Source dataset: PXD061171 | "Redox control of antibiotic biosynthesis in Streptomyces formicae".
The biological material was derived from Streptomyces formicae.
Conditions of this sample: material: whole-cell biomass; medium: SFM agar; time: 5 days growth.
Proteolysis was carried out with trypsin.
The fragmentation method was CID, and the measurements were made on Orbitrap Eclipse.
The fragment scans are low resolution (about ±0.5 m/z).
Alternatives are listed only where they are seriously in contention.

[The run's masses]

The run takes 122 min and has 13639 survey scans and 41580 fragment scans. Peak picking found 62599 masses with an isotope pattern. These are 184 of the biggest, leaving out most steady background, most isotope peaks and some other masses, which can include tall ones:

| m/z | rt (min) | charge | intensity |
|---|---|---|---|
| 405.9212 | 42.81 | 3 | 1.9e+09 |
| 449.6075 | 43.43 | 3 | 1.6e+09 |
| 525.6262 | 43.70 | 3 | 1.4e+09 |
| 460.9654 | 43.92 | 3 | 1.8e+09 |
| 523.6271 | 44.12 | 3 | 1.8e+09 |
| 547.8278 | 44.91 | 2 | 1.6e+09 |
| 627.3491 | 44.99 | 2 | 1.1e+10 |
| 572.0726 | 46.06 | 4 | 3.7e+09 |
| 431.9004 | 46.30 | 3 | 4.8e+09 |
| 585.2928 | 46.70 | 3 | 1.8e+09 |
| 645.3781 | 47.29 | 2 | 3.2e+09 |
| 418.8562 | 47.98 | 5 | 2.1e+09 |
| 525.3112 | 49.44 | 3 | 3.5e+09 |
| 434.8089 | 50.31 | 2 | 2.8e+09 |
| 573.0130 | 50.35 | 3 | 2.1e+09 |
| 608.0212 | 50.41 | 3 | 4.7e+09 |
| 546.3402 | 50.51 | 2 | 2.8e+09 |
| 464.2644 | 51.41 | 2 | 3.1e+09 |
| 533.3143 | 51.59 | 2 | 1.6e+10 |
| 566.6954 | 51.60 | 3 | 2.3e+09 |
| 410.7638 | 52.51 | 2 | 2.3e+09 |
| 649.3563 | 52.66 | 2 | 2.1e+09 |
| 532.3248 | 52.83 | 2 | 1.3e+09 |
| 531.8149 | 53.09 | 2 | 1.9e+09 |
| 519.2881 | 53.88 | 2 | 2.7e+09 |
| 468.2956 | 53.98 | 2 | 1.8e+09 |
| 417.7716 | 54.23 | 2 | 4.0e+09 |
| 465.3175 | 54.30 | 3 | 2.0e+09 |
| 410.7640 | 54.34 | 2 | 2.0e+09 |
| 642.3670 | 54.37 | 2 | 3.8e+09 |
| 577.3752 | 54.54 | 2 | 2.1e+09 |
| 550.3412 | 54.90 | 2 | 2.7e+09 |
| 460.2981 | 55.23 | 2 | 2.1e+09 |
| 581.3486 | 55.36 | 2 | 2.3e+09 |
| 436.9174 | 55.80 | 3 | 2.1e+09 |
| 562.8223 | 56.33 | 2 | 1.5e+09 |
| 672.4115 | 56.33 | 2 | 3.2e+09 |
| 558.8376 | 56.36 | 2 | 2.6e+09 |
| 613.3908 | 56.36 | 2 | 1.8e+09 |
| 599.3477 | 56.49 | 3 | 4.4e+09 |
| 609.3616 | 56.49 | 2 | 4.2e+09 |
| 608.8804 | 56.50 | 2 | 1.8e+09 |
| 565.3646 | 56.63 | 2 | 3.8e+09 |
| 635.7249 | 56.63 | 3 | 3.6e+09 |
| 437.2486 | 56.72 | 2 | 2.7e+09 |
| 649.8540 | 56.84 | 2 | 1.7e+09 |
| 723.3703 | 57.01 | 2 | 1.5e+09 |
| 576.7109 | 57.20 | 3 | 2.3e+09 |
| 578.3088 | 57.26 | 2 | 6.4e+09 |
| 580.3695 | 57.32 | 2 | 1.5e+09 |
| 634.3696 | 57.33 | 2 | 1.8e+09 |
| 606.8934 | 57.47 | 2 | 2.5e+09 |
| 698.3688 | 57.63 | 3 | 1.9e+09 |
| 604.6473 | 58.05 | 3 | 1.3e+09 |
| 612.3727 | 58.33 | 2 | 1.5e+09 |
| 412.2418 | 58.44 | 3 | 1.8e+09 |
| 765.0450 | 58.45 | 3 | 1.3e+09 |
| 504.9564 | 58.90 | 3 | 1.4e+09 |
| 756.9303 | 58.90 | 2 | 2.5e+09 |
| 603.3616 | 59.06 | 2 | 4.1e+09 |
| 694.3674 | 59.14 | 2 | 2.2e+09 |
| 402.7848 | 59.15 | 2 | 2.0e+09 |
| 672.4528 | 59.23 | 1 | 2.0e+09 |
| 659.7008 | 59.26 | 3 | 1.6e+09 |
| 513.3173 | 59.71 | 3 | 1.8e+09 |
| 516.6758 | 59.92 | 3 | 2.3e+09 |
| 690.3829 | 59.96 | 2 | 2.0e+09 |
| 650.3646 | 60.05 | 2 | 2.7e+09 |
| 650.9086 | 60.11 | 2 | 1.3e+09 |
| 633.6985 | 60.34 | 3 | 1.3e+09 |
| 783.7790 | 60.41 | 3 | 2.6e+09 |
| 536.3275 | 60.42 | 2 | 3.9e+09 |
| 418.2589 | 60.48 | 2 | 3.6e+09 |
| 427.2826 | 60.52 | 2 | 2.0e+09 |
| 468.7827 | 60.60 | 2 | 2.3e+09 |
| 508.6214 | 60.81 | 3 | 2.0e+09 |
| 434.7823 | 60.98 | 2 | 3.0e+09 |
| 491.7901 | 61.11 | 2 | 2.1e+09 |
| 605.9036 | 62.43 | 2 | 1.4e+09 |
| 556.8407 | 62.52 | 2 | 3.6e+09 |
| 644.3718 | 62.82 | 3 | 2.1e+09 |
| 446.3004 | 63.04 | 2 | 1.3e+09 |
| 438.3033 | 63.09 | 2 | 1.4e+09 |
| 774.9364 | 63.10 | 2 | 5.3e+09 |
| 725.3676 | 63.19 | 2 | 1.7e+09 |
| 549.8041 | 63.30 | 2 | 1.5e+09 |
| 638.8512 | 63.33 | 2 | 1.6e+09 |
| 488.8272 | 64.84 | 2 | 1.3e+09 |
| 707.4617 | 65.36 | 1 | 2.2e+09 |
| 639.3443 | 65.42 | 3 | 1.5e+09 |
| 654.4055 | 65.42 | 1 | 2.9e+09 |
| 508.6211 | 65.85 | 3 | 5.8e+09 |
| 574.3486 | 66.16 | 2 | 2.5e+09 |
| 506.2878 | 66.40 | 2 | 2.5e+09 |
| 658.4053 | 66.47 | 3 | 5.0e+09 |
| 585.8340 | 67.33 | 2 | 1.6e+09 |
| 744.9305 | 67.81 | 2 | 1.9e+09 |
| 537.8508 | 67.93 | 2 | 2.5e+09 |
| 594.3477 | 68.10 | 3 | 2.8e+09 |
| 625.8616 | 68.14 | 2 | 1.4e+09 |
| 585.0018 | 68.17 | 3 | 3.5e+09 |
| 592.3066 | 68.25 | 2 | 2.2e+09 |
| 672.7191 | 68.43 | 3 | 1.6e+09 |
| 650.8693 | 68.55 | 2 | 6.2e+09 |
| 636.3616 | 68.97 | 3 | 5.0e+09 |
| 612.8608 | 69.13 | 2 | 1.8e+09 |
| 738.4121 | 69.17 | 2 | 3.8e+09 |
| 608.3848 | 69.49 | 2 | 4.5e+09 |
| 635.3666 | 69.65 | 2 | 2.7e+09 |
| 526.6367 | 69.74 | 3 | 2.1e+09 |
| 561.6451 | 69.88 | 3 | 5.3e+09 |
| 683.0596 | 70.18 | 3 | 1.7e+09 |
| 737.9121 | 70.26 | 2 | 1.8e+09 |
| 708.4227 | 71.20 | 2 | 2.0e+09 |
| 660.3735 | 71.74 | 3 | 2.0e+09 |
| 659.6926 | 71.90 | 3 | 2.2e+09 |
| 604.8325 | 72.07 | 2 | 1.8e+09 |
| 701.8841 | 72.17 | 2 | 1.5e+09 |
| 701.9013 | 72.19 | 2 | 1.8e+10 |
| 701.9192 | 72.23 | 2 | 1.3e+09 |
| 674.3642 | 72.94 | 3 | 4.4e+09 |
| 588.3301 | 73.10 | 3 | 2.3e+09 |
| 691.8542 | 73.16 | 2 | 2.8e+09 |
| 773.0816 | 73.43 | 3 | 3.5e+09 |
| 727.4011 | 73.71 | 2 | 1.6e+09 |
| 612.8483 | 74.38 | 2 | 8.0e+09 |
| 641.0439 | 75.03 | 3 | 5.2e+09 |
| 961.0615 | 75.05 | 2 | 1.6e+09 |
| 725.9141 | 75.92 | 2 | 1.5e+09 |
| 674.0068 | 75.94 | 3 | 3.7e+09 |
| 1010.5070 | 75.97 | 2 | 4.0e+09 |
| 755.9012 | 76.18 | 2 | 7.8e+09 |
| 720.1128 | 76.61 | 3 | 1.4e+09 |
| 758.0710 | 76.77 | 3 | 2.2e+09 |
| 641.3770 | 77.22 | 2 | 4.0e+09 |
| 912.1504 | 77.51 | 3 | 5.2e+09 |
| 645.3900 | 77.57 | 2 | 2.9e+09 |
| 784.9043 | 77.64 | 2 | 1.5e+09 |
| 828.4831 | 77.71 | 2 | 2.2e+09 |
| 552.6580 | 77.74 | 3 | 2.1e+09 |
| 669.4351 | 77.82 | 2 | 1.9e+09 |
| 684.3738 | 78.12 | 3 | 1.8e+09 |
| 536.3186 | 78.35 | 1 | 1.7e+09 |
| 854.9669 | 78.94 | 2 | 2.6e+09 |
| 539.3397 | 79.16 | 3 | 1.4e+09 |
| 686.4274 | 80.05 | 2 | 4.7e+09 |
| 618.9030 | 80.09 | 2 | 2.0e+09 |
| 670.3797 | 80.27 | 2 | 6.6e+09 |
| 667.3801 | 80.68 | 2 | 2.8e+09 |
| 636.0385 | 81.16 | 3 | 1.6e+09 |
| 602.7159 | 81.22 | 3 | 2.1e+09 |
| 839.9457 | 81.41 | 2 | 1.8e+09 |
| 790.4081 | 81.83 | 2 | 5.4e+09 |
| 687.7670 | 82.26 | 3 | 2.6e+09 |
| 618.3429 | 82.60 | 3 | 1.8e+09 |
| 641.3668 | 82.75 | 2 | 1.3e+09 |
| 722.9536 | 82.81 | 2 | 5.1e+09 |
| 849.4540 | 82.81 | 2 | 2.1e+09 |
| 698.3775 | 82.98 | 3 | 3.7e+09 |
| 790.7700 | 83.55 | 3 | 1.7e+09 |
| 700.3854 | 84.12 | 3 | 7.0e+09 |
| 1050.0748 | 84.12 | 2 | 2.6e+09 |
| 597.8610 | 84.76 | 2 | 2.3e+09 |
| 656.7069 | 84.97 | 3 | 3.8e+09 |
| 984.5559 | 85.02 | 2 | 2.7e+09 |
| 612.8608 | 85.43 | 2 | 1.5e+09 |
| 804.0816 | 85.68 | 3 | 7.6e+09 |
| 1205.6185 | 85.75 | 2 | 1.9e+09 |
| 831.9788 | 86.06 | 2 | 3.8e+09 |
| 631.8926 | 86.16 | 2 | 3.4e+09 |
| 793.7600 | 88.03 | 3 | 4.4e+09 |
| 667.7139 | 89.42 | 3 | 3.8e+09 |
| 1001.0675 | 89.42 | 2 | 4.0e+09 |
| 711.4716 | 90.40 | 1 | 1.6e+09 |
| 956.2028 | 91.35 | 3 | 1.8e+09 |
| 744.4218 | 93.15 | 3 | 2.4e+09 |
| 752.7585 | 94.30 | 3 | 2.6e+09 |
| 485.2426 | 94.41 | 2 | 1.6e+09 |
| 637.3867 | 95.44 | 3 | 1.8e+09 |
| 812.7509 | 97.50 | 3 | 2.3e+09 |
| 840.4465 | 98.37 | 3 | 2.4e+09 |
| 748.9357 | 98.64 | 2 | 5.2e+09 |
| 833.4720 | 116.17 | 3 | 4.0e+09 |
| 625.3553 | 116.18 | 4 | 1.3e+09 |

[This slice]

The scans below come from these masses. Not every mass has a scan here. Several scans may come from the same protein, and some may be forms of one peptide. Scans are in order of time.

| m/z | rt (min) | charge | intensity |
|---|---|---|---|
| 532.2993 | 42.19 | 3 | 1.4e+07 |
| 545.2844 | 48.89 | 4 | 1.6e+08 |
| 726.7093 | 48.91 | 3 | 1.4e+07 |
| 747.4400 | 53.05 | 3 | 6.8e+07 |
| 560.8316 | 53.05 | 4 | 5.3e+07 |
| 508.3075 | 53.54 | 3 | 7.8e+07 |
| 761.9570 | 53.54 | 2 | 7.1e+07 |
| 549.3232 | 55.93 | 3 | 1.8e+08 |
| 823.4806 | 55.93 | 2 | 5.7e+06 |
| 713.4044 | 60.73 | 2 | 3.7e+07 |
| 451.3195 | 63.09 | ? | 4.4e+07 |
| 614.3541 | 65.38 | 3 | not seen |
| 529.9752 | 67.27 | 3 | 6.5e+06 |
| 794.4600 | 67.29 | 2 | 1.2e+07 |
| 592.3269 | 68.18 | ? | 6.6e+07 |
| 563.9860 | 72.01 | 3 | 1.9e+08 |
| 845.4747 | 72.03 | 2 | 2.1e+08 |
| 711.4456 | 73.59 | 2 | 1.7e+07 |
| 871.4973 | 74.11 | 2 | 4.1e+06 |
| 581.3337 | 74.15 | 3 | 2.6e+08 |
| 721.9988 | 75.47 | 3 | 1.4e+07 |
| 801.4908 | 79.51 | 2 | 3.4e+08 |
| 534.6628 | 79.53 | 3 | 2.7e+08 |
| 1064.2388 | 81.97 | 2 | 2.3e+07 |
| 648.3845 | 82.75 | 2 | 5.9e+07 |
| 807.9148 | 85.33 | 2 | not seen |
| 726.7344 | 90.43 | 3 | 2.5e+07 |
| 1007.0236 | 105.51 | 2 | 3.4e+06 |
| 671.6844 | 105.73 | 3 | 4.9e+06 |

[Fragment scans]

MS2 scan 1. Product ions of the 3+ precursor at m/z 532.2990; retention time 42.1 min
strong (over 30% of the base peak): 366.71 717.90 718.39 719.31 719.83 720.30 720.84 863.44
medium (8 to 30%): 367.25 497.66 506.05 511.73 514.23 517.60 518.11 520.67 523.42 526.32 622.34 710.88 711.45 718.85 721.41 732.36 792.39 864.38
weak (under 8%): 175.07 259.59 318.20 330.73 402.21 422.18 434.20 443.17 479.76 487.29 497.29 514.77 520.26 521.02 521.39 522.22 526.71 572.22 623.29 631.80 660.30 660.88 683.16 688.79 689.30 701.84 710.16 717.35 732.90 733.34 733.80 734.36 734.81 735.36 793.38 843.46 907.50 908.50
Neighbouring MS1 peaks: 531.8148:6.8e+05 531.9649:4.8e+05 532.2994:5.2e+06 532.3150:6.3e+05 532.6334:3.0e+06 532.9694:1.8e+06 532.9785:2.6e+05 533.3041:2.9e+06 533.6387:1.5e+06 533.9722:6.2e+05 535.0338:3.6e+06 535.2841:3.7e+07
Peak identities: 175.07 [y1 +R]; 434.20 [y4 +TGT]; 521.39 [y5 +S]; 622.34 [y6 +T]; 735.36 [y7 +L]; 792.39 [y8 +G]; 863.44 [y9 +A]; 518.11 [b2 +[TMTpro]-GR]; 732.36 [b4 +VD]; 366.71 [b4^2]; 487.29 [b7^2 +AGL]; 631.80 [b10^2 +TST]; 710.88 [b12^2 +GT]; 526.32 [p-18^3]; 623.29 [y6 iso1]; 793.38 [y8 iso1]; 864.38 [y9 iso1]
Leading candidate: [TMTpro]-GRVDAGLTSTGTR
P(correct): 0.99

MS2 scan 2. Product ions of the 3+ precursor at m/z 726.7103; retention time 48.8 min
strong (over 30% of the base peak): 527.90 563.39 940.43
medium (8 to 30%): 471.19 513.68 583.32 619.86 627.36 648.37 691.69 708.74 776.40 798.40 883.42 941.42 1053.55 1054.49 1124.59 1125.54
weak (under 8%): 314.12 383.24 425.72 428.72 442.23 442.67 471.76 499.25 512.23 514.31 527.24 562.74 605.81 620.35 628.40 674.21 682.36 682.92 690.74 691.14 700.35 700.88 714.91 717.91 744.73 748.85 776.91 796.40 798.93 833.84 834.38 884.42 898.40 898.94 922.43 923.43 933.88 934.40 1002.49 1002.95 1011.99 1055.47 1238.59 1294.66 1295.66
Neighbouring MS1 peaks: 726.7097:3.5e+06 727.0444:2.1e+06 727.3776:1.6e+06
Peak identities: 383.24 [y3 +AHR]; 512.23 [y4 +E]; 583.32 [y5 +A]; 682.36 [y6 +V]; 796.40 [y7 +N]; 883.42 [y8 +S]; 940.43 [y9 +G]; 1053.55 [y10 +I]; 527.24 [y10^2]; 1124.59 [y11 +A]; 562.74 [y11^2]; 1294.66 [y13 +GI]; 776.40 [y15^2 +PC[Carbamidomethyl]]; 442.23 [b1 +[TMTpro]-H]; 627.36 [b3 +AN]; 1238.59 [b9]; 691.69 [b11^2 +GS]; 748.85 [b12^2 +N]; 798.40 [b13^2 +V]; 898.40 [b15^2 +AE]; 933.88 [b16^2 +A]; 1002.49 [b17^2 +H]; 922.43 [y9-18]; 471.19 [b6^2 or y9^2]; 628.40 [b3 iso1]
Leading candidate: [TMTpro]-HANPC[Carbamidomethyl]GIAIGSNVAEAHR
P(correct): 0.99

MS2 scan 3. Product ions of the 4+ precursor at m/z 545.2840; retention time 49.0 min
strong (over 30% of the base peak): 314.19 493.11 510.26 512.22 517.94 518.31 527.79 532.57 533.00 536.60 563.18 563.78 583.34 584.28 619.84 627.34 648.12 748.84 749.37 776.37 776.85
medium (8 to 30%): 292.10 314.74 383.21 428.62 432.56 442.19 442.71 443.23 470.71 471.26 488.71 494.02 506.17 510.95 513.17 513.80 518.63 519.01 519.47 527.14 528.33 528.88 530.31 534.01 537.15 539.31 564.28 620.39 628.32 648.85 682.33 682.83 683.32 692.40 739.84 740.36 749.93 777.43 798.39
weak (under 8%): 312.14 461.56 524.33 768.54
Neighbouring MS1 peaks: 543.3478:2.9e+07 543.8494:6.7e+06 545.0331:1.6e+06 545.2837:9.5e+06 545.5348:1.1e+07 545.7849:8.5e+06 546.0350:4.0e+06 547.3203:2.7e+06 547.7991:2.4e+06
Same neutral mass as scan 2, in a different charge state and at about the same time. Shared peaks include scan 2's b3, b13^2, y3, y4, y5, y6 and y15^2.
Peak identities: 312.14 [y2 +HR]; 383.21 [y3 +A]; 512.22 [y4 +E]; 583.34 [y5 +A]; 682.33 [y6 +V]; 470.71 [y9^2 +GSN]; 648.12 [y13^2]; 776.37 [y15^2 +PC[Carbamidomethyl]]; 627.34 [b3 +[TMTpro]-HAN]; 749.37 [b12^2]; 798.39 [b13^2 +V]; 461.56 [y9-18^2]; 314.19 [b3^2 or y9^3]; 442.71 [b5^2 or y8^2]; 563.18 [y11^2 or b8^2]; 584.28 [y5 iso1]; 628.32 [b3 iso1]
Leading candidate: [TMTpro]-HANPC[Carbamidomethyl]GIAIGSNVAEAHR
P(correct): 0.99

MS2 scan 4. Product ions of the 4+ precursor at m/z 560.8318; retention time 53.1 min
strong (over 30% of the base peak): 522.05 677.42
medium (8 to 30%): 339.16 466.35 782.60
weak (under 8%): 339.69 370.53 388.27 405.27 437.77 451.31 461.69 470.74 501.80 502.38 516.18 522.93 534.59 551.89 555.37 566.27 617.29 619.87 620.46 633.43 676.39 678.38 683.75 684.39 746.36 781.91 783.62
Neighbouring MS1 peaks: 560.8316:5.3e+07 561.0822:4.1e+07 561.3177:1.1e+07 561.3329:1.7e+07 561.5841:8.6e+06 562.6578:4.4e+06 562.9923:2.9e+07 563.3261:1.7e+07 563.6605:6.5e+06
Peak identities: 677.42 [y3 +PEK[TMTpro]]; 339.16 [y3^2]; 555.37 [y4^2 +K[TMTpro]]; 619.87 [y5^2 +E]; 683.75 [y7^2 +GA]; 466.35 [b7^2]; 501.80 [b8^2 +A]; 566.27 [b9^2 +E]; 782.60 [b10^2 +K[TMTpro]]; 678.38 [y3 iso1]
Leading candidate: [TMTpro]-IAGAEQGAEK[TMTpro]PEK[TMTpro]
P(correct): 0.99

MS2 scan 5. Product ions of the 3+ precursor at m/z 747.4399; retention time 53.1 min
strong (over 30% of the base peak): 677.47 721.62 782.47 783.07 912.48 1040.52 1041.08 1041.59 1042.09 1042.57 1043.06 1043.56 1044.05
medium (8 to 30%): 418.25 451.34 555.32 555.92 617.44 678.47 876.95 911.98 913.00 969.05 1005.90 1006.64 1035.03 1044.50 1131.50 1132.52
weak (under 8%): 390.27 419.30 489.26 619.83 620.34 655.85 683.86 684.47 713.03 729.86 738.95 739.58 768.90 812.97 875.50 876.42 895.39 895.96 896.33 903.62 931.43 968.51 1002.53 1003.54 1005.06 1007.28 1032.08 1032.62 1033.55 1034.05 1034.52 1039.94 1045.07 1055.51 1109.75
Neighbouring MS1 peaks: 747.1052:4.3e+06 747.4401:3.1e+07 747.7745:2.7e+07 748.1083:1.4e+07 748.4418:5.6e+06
Same neutral mass as scan 4, at another charge and at about the same time. Recurring here: scan 4's b10^2, y3, y4^2 and y7^2.
Peak identities: 451.34 [y1 +K[TMTpro]]; 677.47 [y3 +PE]; 1109.75 [y4 +K[TMTpro]]; 555.32 [y4^2]; 683.86 [y7^2 +GAE]; 876.95 [y11^2]; 912.48 [y12^2 +A]; 418.25 [b1 +[TMTpro]-I]; 489.26 [b2 +A]; 617.44 [b4 +GA]; 931.43 [b7 +EQG]; 1002.53 [b8 +A]; 1131.50 [b9 +E]; 782.47 [b10^2 +K[TMTpro]]; 390.27 [a1]; 419.30 [b1 iso1]; 678.47 [y3 iso1]
Leading candidate: [TMTpro]-IAGAEQGAEK[TMTpro]PEK[TMTpro]
P(correct): 0.90

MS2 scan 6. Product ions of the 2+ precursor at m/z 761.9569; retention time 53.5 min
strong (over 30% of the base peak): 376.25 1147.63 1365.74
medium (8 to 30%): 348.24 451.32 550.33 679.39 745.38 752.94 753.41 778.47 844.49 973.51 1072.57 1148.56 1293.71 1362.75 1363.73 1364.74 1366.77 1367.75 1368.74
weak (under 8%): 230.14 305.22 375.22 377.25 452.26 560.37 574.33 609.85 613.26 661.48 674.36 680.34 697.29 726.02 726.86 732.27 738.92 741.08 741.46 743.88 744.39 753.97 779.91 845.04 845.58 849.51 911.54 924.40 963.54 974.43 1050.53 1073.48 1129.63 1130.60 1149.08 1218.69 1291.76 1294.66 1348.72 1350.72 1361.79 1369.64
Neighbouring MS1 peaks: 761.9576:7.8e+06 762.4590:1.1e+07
Peak identities: 451.32 [y1 +K[TMTpro]]; 550.33 [y2 +V]; 679.39 [y3 +E]; 778.47 [y4 +V]; 849.51 [y5 +A]; 963.54 [y6 +N]; 1147.63 [y8 +PS]; 574.33 [y8^2]; 376.25 [b1 +[TMTpro]-A]; 560.37 [b3 +PS]; 674.36 [b4 +N]; 745.38 [b5 +A]; 844.49 [b6 +V]; 973.51 [b7 +E]; 1072.57 [b8 +V]; 661.48 [y3-18]; 1129.63 [y8-18]; 1130.60 [y8-17]; 348.24 [a1]; 752.94 [p-18^2]; 377.25 [b1 iso1]; 452.26 [y1 iso1]; 680.34 [y3 iso1]; 974.43 [b7 iso1]; 1073.48 [b8 iso1]; 1148.56 [y8 iso1]
Leading candidate: [TMTpro]-APSNAVEVK[TMTpro]
P(correct): 0.99

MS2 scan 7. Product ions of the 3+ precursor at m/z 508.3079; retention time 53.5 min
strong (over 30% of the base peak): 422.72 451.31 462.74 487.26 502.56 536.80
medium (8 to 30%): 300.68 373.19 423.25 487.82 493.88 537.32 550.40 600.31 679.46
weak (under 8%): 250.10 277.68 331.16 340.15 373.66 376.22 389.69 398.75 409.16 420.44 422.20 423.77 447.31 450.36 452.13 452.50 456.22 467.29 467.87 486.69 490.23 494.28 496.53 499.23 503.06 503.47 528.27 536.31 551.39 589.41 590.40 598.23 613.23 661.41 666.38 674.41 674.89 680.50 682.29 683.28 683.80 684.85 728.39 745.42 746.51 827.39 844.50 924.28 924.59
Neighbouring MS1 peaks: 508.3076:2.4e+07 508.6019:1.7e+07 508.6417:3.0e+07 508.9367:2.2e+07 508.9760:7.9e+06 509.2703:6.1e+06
Same neutral mass as scan 6, at another charge and at about the same time. Recurring here: scan 6's b1, b4, b5, b6, y1, y2 and y3.
Peak identities: 451.31 [y1 +K[TMTpro]]; 550.40 [y2 +V]; 679.46 [y3 +E]; 376.22 [b1 +[TMTpro]-A]; 674.41 [b4 +PSN]; 745.42 [b5 +A]; 373.19 [b5^2]; 844.50 [b6 +V]; 422.72 [b6^2]; 487.26 [b7^2 +E]; 536.80 [b8^2 +V]; 661.41 [y3-18]; 502.56 [p-18^3]; 452.13 [y1 iso1]; 551.39 [y2 iso1]; 680.50 [y3 iso1]; 746.51 [b5 iso1]
Leading candidate: [TMTpro]-APSNAVEVK[TMTpro]
P(correct): 0.99

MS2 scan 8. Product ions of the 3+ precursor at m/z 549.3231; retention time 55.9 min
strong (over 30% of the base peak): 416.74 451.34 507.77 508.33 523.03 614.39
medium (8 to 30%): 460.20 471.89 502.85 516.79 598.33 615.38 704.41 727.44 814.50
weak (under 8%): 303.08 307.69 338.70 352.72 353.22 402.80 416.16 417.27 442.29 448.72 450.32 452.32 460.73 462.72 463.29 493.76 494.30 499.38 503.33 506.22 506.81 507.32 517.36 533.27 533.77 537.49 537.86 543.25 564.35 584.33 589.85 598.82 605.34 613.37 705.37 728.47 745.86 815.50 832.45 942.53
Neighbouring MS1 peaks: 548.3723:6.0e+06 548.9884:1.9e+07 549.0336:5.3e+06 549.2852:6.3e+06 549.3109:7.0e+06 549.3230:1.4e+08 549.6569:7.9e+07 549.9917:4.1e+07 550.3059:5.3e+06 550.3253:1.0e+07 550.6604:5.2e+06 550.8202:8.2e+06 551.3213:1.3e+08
Peak identities: 451.34 [y1 +K[TMTpro]]; 614.39 [y2 +Y]; 727.44 [y3 +I]; 814.50 [y4 +S]; 942.53 [y5 +Q]; 471.89 [y5^2]; 442.29 [b1 +[TMTpro]-H]; 605.34 [b2 +Y]; 704.41 [b3 +V]; 352.72 [b3^2]; 832.45 [b4 +Q]; 416.74 [b4^2]; 460.20 [b5^2 +S]; 516.79 [b6^2 +I]; 598.33 [b7^2 +Y]; 507.77 [b6-18^2]; 452.32 [y1 iso1]; 615.38 [y2 iso1]; 705.37 [b3 iso1]; 728.47 [y3 iso1]; 815.50 [y4 iso1]
Leading candidate: [TMTpro]-HYVQSIYK[TMTpro]
P(correct): 0.99

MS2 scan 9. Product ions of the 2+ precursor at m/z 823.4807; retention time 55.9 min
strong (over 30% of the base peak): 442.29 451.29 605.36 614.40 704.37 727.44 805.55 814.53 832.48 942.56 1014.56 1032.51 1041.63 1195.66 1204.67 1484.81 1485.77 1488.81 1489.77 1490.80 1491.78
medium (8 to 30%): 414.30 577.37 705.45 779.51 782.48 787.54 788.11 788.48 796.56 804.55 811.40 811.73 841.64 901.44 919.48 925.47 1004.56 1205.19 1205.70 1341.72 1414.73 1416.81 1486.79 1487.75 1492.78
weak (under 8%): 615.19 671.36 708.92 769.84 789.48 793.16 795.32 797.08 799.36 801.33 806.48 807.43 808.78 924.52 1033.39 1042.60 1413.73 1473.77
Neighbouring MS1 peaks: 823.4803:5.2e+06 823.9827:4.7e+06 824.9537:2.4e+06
The same neutral mass as scan 8, in a different charge state and at about the same time. Recurring here: scan 8's b1, b2, b3, b4, y1, y2, y3 and y5.
Peak identities: 451.29 [y1 +K[TMTpro]]; 614.40 [y2 +Y]; 727.44 [y3 +I]; 942.56 [y5 +QS]; 1041.63 [y6 +V]; 1204.67 [y7 +Y]; 442.29 [b1 +[TMTpro]-H]; 605.36 [b2 +Y]; 704.37 [b3 +V]; 832.48 [b4 +Q]; 919.48 [b5 +S]; 1032.51 [b6 +I]; 1195.66 [b7 +Y]; 796.56 [y4-18]; 924.52 [y5-18]; 925.47 [y5-17]; 901.44 [b5-18]; 1014.56 [b6-18]; 414.30 [a1]; 577.37 [a2]; 1004.56 [a6]; 705.45 [b3 iso1]; 1033.39 [b6 iso1]; 1042.60 [y6 iso1]
Leading candidate: [TMTpro]-HYVQSIYK[TMTpro]
P(correct): 0.99

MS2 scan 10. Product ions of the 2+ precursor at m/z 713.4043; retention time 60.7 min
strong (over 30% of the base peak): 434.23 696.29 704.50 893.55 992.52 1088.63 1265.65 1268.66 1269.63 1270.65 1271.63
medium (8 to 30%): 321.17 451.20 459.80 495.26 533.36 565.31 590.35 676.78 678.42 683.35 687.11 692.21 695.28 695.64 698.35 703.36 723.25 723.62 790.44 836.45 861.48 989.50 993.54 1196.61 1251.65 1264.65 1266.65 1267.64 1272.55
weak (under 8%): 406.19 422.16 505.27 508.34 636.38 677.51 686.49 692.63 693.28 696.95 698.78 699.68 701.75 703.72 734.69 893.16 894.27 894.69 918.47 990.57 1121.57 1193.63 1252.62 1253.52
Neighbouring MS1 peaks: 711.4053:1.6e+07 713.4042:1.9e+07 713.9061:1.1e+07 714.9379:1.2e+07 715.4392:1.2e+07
Peak identities: 508.34 [y4]; 565.31 [y5 +G]; 636.38 [y6 +A]; 723.25 [y7 +S]; 836.45 [y8 +L]; 893.55 [y9 +G]; 992.52 [y10 +V]; 434.23 [b1 +[TMTpro]-E]; 533.36 [b2 +V]; 590.35 [b3 +G]; 703.36 [b4 +L]; 790.44 [b5 +S]; 861.48 [b6 +A]; 918.47 [b7 +G]; 989.50 [b8 +A]; 1088.63 [b9 +V]; 1251.65 [b10 +Y]; 321.17 [y2-17]; 406.19 [a1]; 505.27 [a2]; 704.50 [p-18^2]; 990.57 [b8 iso1]; 993.54 [y10 iso1]; 1252.62 [b10 iso1]
Leading candidate: [TMTpro]-EVGLSAGAVYR
P(correct): 0.99

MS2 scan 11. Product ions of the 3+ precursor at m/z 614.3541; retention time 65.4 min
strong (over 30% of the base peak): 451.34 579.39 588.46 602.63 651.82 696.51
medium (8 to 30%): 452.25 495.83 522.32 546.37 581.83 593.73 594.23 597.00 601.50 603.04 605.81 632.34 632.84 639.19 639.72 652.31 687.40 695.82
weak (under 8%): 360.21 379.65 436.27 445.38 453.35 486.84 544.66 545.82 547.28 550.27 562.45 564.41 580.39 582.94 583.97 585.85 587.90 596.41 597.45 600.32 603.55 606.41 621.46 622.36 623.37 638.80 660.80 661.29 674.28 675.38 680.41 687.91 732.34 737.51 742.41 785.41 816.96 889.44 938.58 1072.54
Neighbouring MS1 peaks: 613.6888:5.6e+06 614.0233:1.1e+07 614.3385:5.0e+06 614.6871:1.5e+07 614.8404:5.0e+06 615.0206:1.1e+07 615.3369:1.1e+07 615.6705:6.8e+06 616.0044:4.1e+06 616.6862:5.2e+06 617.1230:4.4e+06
Peak identities: -
Leading candidate: unknown

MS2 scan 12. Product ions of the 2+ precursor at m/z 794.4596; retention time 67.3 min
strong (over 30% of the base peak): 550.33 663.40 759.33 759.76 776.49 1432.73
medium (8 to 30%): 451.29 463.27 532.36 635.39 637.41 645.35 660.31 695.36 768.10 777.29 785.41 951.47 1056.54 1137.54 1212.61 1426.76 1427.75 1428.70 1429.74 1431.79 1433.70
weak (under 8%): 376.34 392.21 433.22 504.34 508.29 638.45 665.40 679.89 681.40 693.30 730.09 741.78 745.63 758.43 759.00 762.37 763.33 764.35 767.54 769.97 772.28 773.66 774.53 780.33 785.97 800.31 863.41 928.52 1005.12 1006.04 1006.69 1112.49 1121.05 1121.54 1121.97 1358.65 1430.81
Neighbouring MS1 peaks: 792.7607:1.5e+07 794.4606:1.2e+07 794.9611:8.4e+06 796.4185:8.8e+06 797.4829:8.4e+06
Peak identities: 451.29 [y1 +K[TMTpro]]; 637.41 [y2 +W]; 800.31 [y3 +Y]; 928.52 [y4 +Q]; 1056.54 [y5 +Q]; 1212.61 [y7 +GV]; 376.34 [b1 +[TMTpro]-A]; 532.36 [b3 +GV]; 660.31 [b4 +Q]; 951.47 [b6 +QY]; 1137.54 [b7 +W]; 504.34 [a3]; 785.41 [p-18^2]; 638.45 [y2 iso1]
Leading candidate: [TMTpro]-AGVQQYWK[TMTpro]
P(correct): 0.99

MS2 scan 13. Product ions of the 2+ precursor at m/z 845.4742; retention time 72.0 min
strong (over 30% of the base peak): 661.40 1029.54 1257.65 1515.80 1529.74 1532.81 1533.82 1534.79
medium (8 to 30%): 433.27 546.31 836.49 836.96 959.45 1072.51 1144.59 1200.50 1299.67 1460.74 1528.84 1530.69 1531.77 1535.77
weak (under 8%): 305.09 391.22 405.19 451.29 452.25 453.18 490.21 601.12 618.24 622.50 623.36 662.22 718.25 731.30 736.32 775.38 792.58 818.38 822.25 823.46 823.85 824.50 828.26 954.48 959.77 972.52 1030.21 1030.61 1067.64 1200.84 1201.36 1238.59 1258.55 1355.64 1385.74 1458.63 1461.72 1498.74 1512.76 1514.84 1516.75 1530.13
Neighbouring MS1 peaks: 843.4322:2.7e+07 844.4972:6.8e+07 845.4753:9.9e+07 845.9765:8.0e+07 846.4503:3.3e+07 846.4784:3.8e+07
Peak identities: 391.22 [y3 +TDR]; 490.21 [y4 +V]; 618.24 [y5 +Q]; 731.30 [y6 +L]; 972.52 [y9 +GAL]; 1029.54 [y10 +G]; 1144.59 [y11 +D]; 1257.65 [y12 +I]; 433.27 [b1 +[TMTpro]-Q]; 546.31 [b2 +I]; 661.40 [b3 +D]; 718.25 [b4 +G]; 775.38 [b5 +G]; 959.45 [b7 +AL]; 1072.51 [b8 +L]; 1200.50 [b9 +Q]; 1299.67 [b10 +V]; 1515.80 [b12 +TD]; 954.48 [y9-18]; 1498.74 [b12-17]; 405.19 [a1]; 836.49 [p-18^2]; 662.22 [b3 iso1]; 1258.55 [y12 iso1]; 1516.75 [b12 iso1]
Leading candidate: [TMTpro]-QIDGGALLQVTDR
P(correct): 0.99

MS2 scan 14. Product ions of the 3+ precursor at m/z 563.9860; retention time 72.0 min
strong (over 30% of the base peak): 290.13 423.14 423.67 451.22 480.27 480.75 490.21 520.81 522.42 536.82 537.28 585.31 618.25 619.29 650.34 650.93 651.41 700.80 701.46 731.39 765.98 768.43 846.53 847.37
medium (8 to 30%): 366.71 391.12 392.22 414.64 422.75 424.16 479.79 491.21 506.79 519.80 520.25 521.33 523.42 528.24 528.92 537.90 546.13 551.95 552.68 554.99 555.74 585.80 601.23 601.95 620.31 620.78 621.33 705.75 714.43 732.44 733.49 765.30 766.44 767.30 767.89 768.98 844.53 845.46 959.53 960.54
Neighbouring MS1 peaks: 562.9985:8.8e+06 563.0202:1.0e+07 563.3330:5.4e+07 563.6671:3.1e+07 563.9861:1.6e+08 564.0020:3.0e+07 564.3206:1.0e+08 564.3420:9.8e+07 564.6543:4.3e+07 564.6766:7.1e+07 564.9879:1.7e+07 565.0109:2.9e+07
The same neutral mass as scan 13, at another charge and at about the same time. Shared peaks include that scan's b7, y3, y4, y5 and y6.
Peak identities: 290.13 [y2 +DR]; 391.12 [y3 +T]; 490.21 [y4 +V]; 618.25 [y5 +Q]; 731.39 [y6 +L]; 844.53 [y7 +L]; 422.75 [y7^2]; 846.53 [b6]; 423.67 [b6^2]; 959.53 [b7 +L]; 480.27 [b7^2]; 537.28 [b8^2 +L]; 650.34 [b10^2 +QV]; 700.80 [b11^2 +T]; 601.23 [y5-17 or b9^2]; 491.21 [y4 iso1]; 619.29 [y5 iso1]; 732.44 [y6 iso1]; 847.37 [b6 iso1]; 960.54 [b7 iso1]
Leading candidate: [TMTpro]-QIDGGALLQVTDR
P(correct): 0.99

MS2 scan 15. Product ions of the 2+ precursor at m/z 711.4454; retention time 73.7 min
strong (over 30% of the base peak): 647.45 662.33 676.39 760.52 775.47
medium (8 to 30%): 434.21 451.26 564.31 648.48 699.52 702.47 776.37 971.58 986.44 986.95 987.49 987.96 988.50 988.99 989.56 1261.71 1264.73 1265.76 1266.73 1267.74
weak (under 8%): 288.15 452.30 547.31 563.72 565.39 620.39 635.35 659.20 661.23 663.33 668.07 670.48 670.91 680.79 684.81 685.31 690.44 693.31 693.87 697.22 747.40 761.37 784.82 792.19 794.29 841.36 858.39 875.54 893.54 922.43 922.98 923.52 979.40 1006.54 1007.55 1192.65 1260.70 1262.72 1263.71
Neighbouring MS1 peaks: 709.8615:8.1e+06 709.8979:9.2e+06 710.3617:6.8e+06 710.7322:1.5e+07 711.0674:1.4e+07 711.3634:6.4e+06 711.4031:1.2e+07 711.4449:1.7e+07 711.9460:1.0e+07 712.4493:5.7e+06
Peak identities: 451.26 [y1 +K[TMTpro]]; 647.45 [y3 +PV]; 760.52 [y4 +I]; 875.54 [y5 +D]; 988.50 [y6 +L]; 434.21 [b1 +[TMTpro]-E]; 547.31 [b2 +L]; 662.33 [b3 +D]; 775.47 [b4 +I]; 971.58 [b6 +PV]; 702.47 [p-18^2]; 452.30 [y1 iso1]; 648.48 [y3 iso1]; 663.33 [b3 iso1]; 761.37 [y4 iso1]; 776.37 [b4 iso1]
Leading candidate: [TMTpro]-ELDIPVK[TMTpro]
P(correct): 0.98

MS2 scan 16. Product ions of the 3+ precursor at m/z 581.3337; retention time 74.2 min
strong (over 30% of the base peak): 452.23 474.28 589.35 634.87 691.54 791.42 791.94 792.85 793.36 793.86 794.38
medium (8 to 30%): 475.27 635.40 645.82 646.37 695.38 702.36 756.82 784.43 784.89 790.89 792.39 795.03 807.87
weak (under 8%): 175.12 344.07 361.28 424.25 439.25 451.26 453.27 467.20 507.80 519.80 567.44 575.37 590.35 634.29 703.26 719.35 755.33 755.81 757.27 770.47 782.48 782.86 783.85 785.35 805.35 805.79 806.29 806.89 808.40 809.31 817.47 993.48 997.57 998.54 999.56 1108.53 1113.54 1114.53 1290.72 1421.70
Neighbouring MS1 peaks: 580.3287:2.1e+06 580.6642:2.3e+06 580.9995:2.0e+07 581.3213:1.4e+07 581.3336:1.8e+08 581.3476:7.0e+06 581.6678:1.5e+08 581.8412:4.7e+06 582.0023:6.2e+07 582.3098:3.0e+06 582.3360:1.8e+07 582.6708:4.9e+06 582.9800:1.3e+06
Peak identities: 175.12 [y1 +R]; 361.28 [y2 +W]; 474.28 [y3 +L]; 589.35 [y4 +D]; 1290.72 [y8]; 645.82 [y8^2]; 452.23 [b1 +[TMTpro]-F]; 519.80 [b4^2 +PGK[TMTpro]]; 634.87 [b6^2 +DD]; 691.54 [b7^2 +L]; 784.43 [b8^2 +W]; 424.25 [a1]; 453.27 [b1 iso1]; 475.27 [y3 iso1]; 590.35 [y4 iso1]
Leading candidate: [TMTpro]-FPGK[TMTpro]DDLWR
P(correct): 0.99

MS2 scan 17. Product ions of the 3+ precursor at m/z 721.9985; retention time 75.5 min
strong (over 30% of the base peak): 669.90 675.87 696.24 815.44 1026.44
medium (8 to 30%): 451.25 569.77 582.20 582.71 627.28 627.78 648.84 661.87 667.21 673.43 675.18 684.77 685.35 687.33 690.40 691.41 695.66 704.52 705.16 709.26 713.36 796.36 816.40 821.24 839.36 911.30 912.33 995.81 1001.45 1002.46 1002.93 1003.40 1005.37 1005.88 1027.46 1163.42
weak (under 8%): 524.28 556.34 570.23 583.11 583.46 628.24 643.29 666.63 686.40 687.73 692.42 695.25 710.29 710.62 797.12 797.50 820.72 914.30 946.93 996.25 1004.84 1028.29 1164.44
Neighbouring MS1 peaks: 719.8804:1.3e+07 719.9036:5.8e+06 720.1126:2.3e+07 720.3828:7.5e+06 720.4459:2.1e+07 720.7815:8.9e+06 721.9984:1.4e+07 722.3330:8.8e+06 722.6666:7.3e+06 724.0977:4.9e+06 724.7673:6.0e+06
Peak identities: 524.28 [y3 +WYR]; 709.26 [y5 +GQ]; 796.36 [y6 +S]; 911.30 [y7 +D]; 1026.44 [y8 +D]; 1163.42 [y9 +H]; 582.20 [y9^2]; 675.18 [y10^2 +W]; 686.40 [b3 +[TMTpro]-FAY]; 815.44 [b4 +E]; 1001.45 [b5 +W]; 569.77 [b6^2 +H]; 627.28 [b7^2 +D]; 684.77 [b8^2 +D]; 821.24 [y12^2 or b11^2]; 710.29 [y5 iso1]; 1002.46 [b5 iso1]; 1164.44 [y9 iso1]
Leading candidate: [TMTpro]-FAYEWHDDSGQWYR
P(correct): 0.99

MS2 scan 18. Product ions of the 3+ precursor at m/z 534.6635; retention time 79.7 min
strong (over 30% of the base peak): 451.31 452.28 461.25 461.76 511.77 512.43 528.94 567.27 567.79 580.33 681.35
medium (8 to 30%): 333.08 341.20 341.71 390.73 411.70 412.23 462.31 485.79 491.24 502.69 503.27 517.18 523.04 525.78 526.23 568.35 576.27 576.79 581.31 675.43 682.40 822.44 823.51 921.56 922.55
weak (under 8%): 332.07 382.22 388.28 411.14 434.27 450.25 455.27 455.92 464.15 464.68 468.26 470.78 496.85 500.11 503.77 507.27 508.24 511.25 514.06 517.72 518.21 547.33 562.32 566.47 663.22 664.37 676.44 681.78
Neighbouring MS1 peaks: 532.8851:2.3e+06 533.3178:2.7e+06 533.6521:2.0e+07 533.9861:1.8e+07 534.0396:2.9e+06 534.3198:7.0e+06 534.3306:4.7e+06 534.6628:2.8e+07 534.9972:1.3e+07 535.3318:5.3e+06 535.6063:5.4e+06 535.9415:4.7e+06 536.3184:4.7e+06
Peak identities: 451.31 [y1 +K[TMTpro]]; 580.33 [y2 +E]; 681.35 [y3 +T]; 341.20 [y3^2]; 390.73 [y4^2 +V]; 675.43 [b4]; 822.44 [b5 +F]; 411.70 [b5^2]; 921.56 [b6 +V]; 461.76 [b6^2]; 511.77 [b7^2 +T]; 576.79 [b8^2 +E]; 434.27 [y1-17]; 562.32 [y2-18]; 567.27 [b8-18^2]; 528.94 [p-18^3]; 452.28 [y1 iso1]; 581.31 [y2 iso1]; 676.44 [b4 iso1]
Leading candidate: [TMTpro]-ASLVFVTEK[TMTpro]
P(correct): 0.99

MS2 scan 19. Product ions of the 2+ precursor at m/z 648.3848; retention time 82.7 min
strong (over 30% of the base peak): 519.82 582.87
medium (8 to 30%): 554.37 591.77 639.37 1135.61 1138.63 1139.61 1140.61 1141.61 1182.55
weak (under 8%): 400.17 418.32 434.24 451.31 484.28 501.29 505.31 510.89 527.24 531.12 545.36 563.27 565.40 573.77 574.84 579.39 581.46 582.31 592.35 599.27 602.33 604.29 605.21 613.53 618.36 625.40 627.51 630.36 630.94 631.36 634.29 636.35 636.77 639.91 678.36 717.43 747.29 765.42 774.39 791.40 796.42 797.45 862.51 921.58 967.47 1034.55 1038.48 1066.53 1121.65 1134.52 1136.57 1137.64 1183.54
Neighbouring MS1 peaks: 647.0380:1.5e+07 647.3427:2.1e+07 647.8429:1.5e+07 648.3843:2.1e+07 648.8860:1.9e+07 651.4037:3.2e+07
Peak identities: 579.39 [y5]; 678.36 [y6 +V]; 791.40 [y7 +I]; 862.51 [y8 +A]; 434.24 [b1 +[TMTpro]-E]; 618.36 [b3 +AI]; 717.43 [b4 +V]; 921.58 [b6 +GF]; 1034.55 [b7 +L]; 1121.65 [b8 +S]; 639.37 [p-18^2]
Leading candidate: [TMTpro]-EAIVGFLSR
P(correct): 0.90

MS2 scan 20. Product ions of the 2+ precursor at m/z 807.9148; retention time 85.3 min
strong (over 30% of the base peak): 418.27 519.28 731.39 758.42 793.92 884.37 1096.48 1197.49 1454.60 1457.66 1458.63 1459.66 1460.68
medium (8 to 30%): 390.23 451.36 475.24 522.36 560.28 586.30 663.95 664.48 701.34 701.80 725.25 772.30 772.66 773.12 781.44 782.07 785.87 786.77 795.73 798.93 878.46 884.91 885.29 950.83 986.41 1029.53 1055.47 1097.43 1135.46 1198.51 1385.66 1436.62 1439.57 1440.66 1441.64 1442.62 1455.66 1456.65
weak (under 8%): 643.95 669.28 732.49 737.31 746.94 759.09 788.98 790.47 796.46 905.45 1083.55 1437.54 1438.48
Peak identities: -
Leading candidate: no reliable match

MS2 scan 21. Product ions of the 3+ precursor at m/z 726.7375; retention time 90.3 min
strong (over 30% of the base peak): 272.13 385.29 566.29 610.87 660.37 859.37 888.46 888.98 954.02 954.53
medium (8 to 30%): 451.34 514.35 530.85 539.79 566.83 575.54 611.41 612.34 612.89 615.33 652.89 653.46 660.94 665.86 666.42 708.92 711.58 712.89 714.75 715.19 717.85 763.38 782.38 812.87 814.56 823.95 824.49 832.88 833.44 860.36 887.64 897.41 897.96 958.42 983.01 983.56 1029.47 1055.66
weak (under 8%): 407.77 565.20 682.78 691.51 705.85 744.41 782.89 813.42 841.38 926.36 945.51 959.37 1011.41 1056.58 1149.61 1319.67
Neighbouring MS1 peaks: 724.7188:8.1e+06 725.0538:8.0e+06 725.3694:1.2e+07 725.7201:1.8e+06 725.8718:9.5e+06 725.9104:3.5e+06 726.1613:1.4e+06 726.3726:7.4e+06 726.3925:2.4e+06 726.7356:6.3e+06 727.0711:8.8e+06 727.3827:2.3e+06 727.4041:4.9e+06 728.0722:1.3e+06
Peak identities: 272.13 [y2 +PR]; 385.29 [y3 +L]; 514.35 [y4 +E]; 615.33 [y5 +T]; 744.41 [y6 +E]; 859.37 [y7 +D]; 958.42 [y8 +V]; 1029.47 [y9 +A]; 682.78 [y12^2 +YTA]; 814.56 [b5]; 407.77 [b5^2]; 539.79 [b7^2 +YT]; 1149.61 [b8 +A]; 575.54 [b8^2]; 610.87 [b9^2 +A]; 1319.67 [b10 +V]; 660.37 [b10^2]; 717.85 [b11^2 +D]; 782.89 [b12^2 +E]; 832.88 [b13^2 +T]; 897.41 [b14^2 +E]; 954.02 [b15^2 +L]; 841.38 [y7-18]; 1011.41 [y9-18]; 566.29 [b8-18^2]; 708.92 [b11-18^2]; 823.95 [b13-18^2]; 888.46 [b14-18^2]; 860.36 [y7 iso1]; 959.37 [y8 iso1]
Leading candidate: [TMTpro]-TPLVVYTAAVDETELPR
P(correct): 0.99

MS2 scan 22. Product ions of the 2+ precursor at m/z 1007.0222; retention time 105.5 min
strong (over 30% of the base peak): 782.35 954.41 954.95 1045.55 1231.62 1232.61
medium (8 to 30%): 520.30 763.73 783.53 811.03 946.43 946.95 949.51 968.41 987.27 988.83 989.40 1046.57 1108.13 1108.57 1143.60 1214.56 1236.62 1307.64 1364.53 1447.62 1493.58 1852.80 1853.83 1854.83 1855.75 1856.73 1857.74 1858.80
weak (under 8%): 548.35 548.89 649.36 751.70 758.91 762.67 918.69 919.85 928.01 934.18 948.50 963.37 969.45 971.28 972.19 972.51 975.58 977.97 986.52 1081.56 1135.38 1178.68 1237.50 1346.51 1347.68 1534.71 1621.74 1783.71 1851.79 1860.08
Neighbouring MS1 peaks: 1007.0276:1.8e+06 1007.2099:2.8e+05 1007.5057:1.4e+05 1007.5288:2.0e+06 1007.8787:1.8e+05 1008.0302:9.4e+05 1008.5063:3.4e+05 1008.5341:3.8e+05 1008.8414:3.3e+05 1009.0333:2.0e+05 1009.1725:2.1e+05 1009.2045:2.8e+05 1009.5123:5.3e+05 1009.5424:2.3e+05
Peak identities: 520.30 [y4]; 948.50 [y7 +LWE]; 1045.55 [y8 +P]; 1231.62 [y9 +W]; 1447.62 [y11 +TD]; 1534.71 [y12 +S]; 1621.74 [y13 +S]; 782.35 [b5]; 968.41 [b6 +W]; 1178.68 [b8 +PL]; 1364.53 [b9 +W]; 1493.58 [b10 +E]; 1214.56 [y9-17]; 758.91 [y12-18^2]; 548.35 [b3-18]; 783.53 [b5 iso1]; 969.45 [b6 iso1]; 1046.57 [y8 iso1]; 1232.61 [y9 iso1]
Leading candidate: [TMTpro]-SSSTDWPLWEVFVR
P(correct): 0.99

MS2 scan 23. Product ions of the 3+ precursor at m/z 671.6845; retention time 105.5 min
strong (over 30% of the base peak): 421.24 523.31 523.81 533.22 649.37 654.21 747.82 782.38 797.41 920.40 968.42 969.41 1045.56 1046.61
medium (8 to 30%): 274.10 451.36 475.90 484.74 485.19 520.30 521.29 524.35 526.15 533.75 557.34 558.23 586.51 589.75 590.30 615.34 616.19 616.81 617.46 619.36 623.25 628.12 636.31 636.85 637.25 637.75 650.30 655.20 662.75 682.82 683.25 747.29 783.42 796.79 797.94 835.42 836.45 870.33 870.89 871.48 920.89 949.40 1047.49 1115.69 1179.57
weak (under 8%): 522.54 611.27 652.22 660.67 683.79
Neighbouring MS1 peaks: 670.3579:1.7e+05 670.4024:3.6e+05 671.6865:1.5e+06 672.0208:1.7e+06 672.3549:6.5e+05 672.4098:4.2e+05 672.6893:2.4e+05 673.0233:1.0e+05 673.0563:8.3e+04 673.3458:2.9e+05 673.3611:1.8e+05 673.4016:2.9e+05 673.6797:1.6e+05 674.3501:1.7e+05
The same neutral mass as scan 22, at another charge and at about the same time. Recurring here: scan 22's b5, b6, y4 and y8.
Peak identities: 274.10 [y2 +VR]; 421.24 [y3 +F]; 520.30 [y4 +V]; 649.37 [y5 +E]; 835.42 [y6 +W]; 1045.56 [y8 +PL]; 523.31 [y8^2]; 616.81 [y9^2 +W]; 782.38 [b5]; 968.42 [b6 +W]; 533.22 [b7^2 +P]; 589.75 [b8^2 +L]; 682.82 [b9^2 +W]; 747.82 [b10^2 +E]; 796.79 [b11^2 +V]; 870.89 [b12^2 +F]; 920.40 [b13^2 +V]; 451.36 [a2]; 650.30 [y5 iso1]; 783.42 [b5 iso1]; 969.41 [b6 iso1]
Leading candidate: [TMTpro]-SSSTDWPLWEVFVR
P(correct): 0.99

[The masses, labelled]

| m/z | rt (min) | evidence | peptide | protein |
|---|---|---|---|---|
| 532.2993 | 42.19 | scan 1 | [TMTpro]-GRVDAGLTSTGTR | Lipoprotein (A0A291QDA6) |
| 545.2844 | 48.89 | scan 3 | [TMTpro]-HANPC[Carbamidomethyl]GIAIGSNVAEAHR | purH |
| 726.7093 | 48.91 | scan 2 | [TMTpro]-HANPC[Carbamidomethyl]GIAIGSNVAEAHR | purH |
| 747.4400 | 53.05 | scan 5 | [TMTpro]-IAGAEQGAEK[TMTpro]PEK[TMTpro] | Lipoprotein (A0A291QDA6) |
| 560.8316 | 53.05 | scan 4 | [TMTpro]-IAGAEQGAEK[TMTpro]PEK[TMTpro] | Lipoprotein (A0A291QDA6) |
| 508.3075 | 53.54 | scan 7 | [TMTpro]-APSNAVEVK[TMTpro] | purH |
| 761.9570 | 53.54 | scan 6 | [TMTpro]-APSNAVEVK[TMTpro] | purH |
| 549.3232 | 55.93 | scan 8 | [TMTpro]-HYVQSIYK[TMTpro] | Lipoprotein (A0A291QDA6) |
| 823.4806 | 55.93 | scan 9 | [TMTpro]-HYVQSIYK[TMTpro] | Lipoprotein (A0A291QDA6) |
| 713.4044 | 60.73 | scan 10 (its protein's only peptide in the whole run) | [TMTpro]-EVGLSAGAVYR | Transcriptional regulator, TetR family (A0A291Q1L8) (rests on one peptide) |
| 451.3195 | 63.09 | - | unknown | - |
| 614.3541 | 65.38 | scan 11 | unknown | - |
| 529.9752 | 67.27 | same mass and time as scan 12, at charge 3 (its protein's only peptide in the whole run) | [TMTpro]-AGVQQYWK[TMTpro] | Putative secreted lipase (A0A291QLM0) (rests on one peptide) |
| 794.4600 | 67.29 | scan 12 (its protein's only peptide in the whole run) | [TMTpro]-AGVQQYWK[TMTpro] | Putative secreted lipase (A0A291QLM0) (rests on one peptide) |
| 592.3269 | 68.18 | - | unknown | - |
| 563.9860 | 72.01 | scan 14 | [TMTpro]-QIDGGALLQVTDR | purH |
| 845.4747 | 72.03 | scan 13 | [TMTpro]-QIDGGALLQVTDR | purH |
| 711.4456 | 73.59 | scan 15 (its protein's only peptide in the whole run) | [TMTpro]-ELDIPVK[TMTpro] | endopeptidase La (A0A291QFF9) (rests on one peptide) |
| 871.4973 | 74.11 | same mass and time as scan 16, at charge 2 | [TMTpro]-FPGK[TMTpro]DDLWR | Lipoprotein (A0A291QDA6) |
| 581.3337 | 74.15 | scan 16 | [TMTpro]-FPGK[TMTpro]DDLWR | Lipoprotein (A0A291QDA6) |
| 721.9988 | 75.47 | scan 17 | [TMTpro]-FAYEWHDDSGQWYR | COGs COG3558 (A0A291QKV2) |
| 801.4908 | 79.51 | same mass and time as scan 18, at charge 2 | [TMTpro]-ASLVFVTEK[TMTpro] | Lipoprotein (A0A291QDA6) |
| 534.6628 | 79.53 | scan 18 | [TMTpro]-ASLVFVTEK[TMTpro] | Lipoprotein (A0A291QDA6) |
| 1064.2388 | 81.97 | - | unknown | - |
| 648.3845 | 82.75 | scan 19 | [TMTpro]-EAIVGFLSR | COGs COG3558 (A0A291QKV2) |
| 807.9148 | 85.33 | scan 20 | unknown | - |
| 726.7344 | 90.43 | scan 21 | [TMTpro]-TPLVVYTAAVDETELPR | Uncharacterized protein (A0A291QBM5) |
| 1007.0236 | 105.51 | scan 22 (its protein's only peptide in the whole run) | [TMTpro]-SSSTDWPLWEVFVR | Phenylacetate-CoA oxygenase, PaaH subunit (A0A291QBP9) (rests on one peptide) |
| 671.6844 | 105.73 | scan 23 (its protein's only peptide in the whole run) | [TMTpro]-SSSTDWPLWEVFVR | Phenylacetate-CoA oxygenase, PaaH subunit (A0A291QBP9) (rests on one peptide) |

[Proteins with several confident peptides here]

- Scans 1, 4, 5, 8, 9, 16 and 18: 5 peptides of Lipoprotein (KY5_4663c, A0A291QDA6). These scans cover residues 44-56, 102-109, 139-151 and 209-226 of its 231 residues.
- Scans 2, 3, 6, 7, 13 and 14: 3 peptides of Bifunctional purine biosynthesis protein PurH (purH, A0A291QEP5). These scans cover residues 281-298 and 362-383 of its 520 residues.
- Scans 17 and 19: 2 peptides of COGs COG3558 (KY5_7321c, A0A291QKV2). These scans cover residues 57-65 and 91-104 of its 157 residues.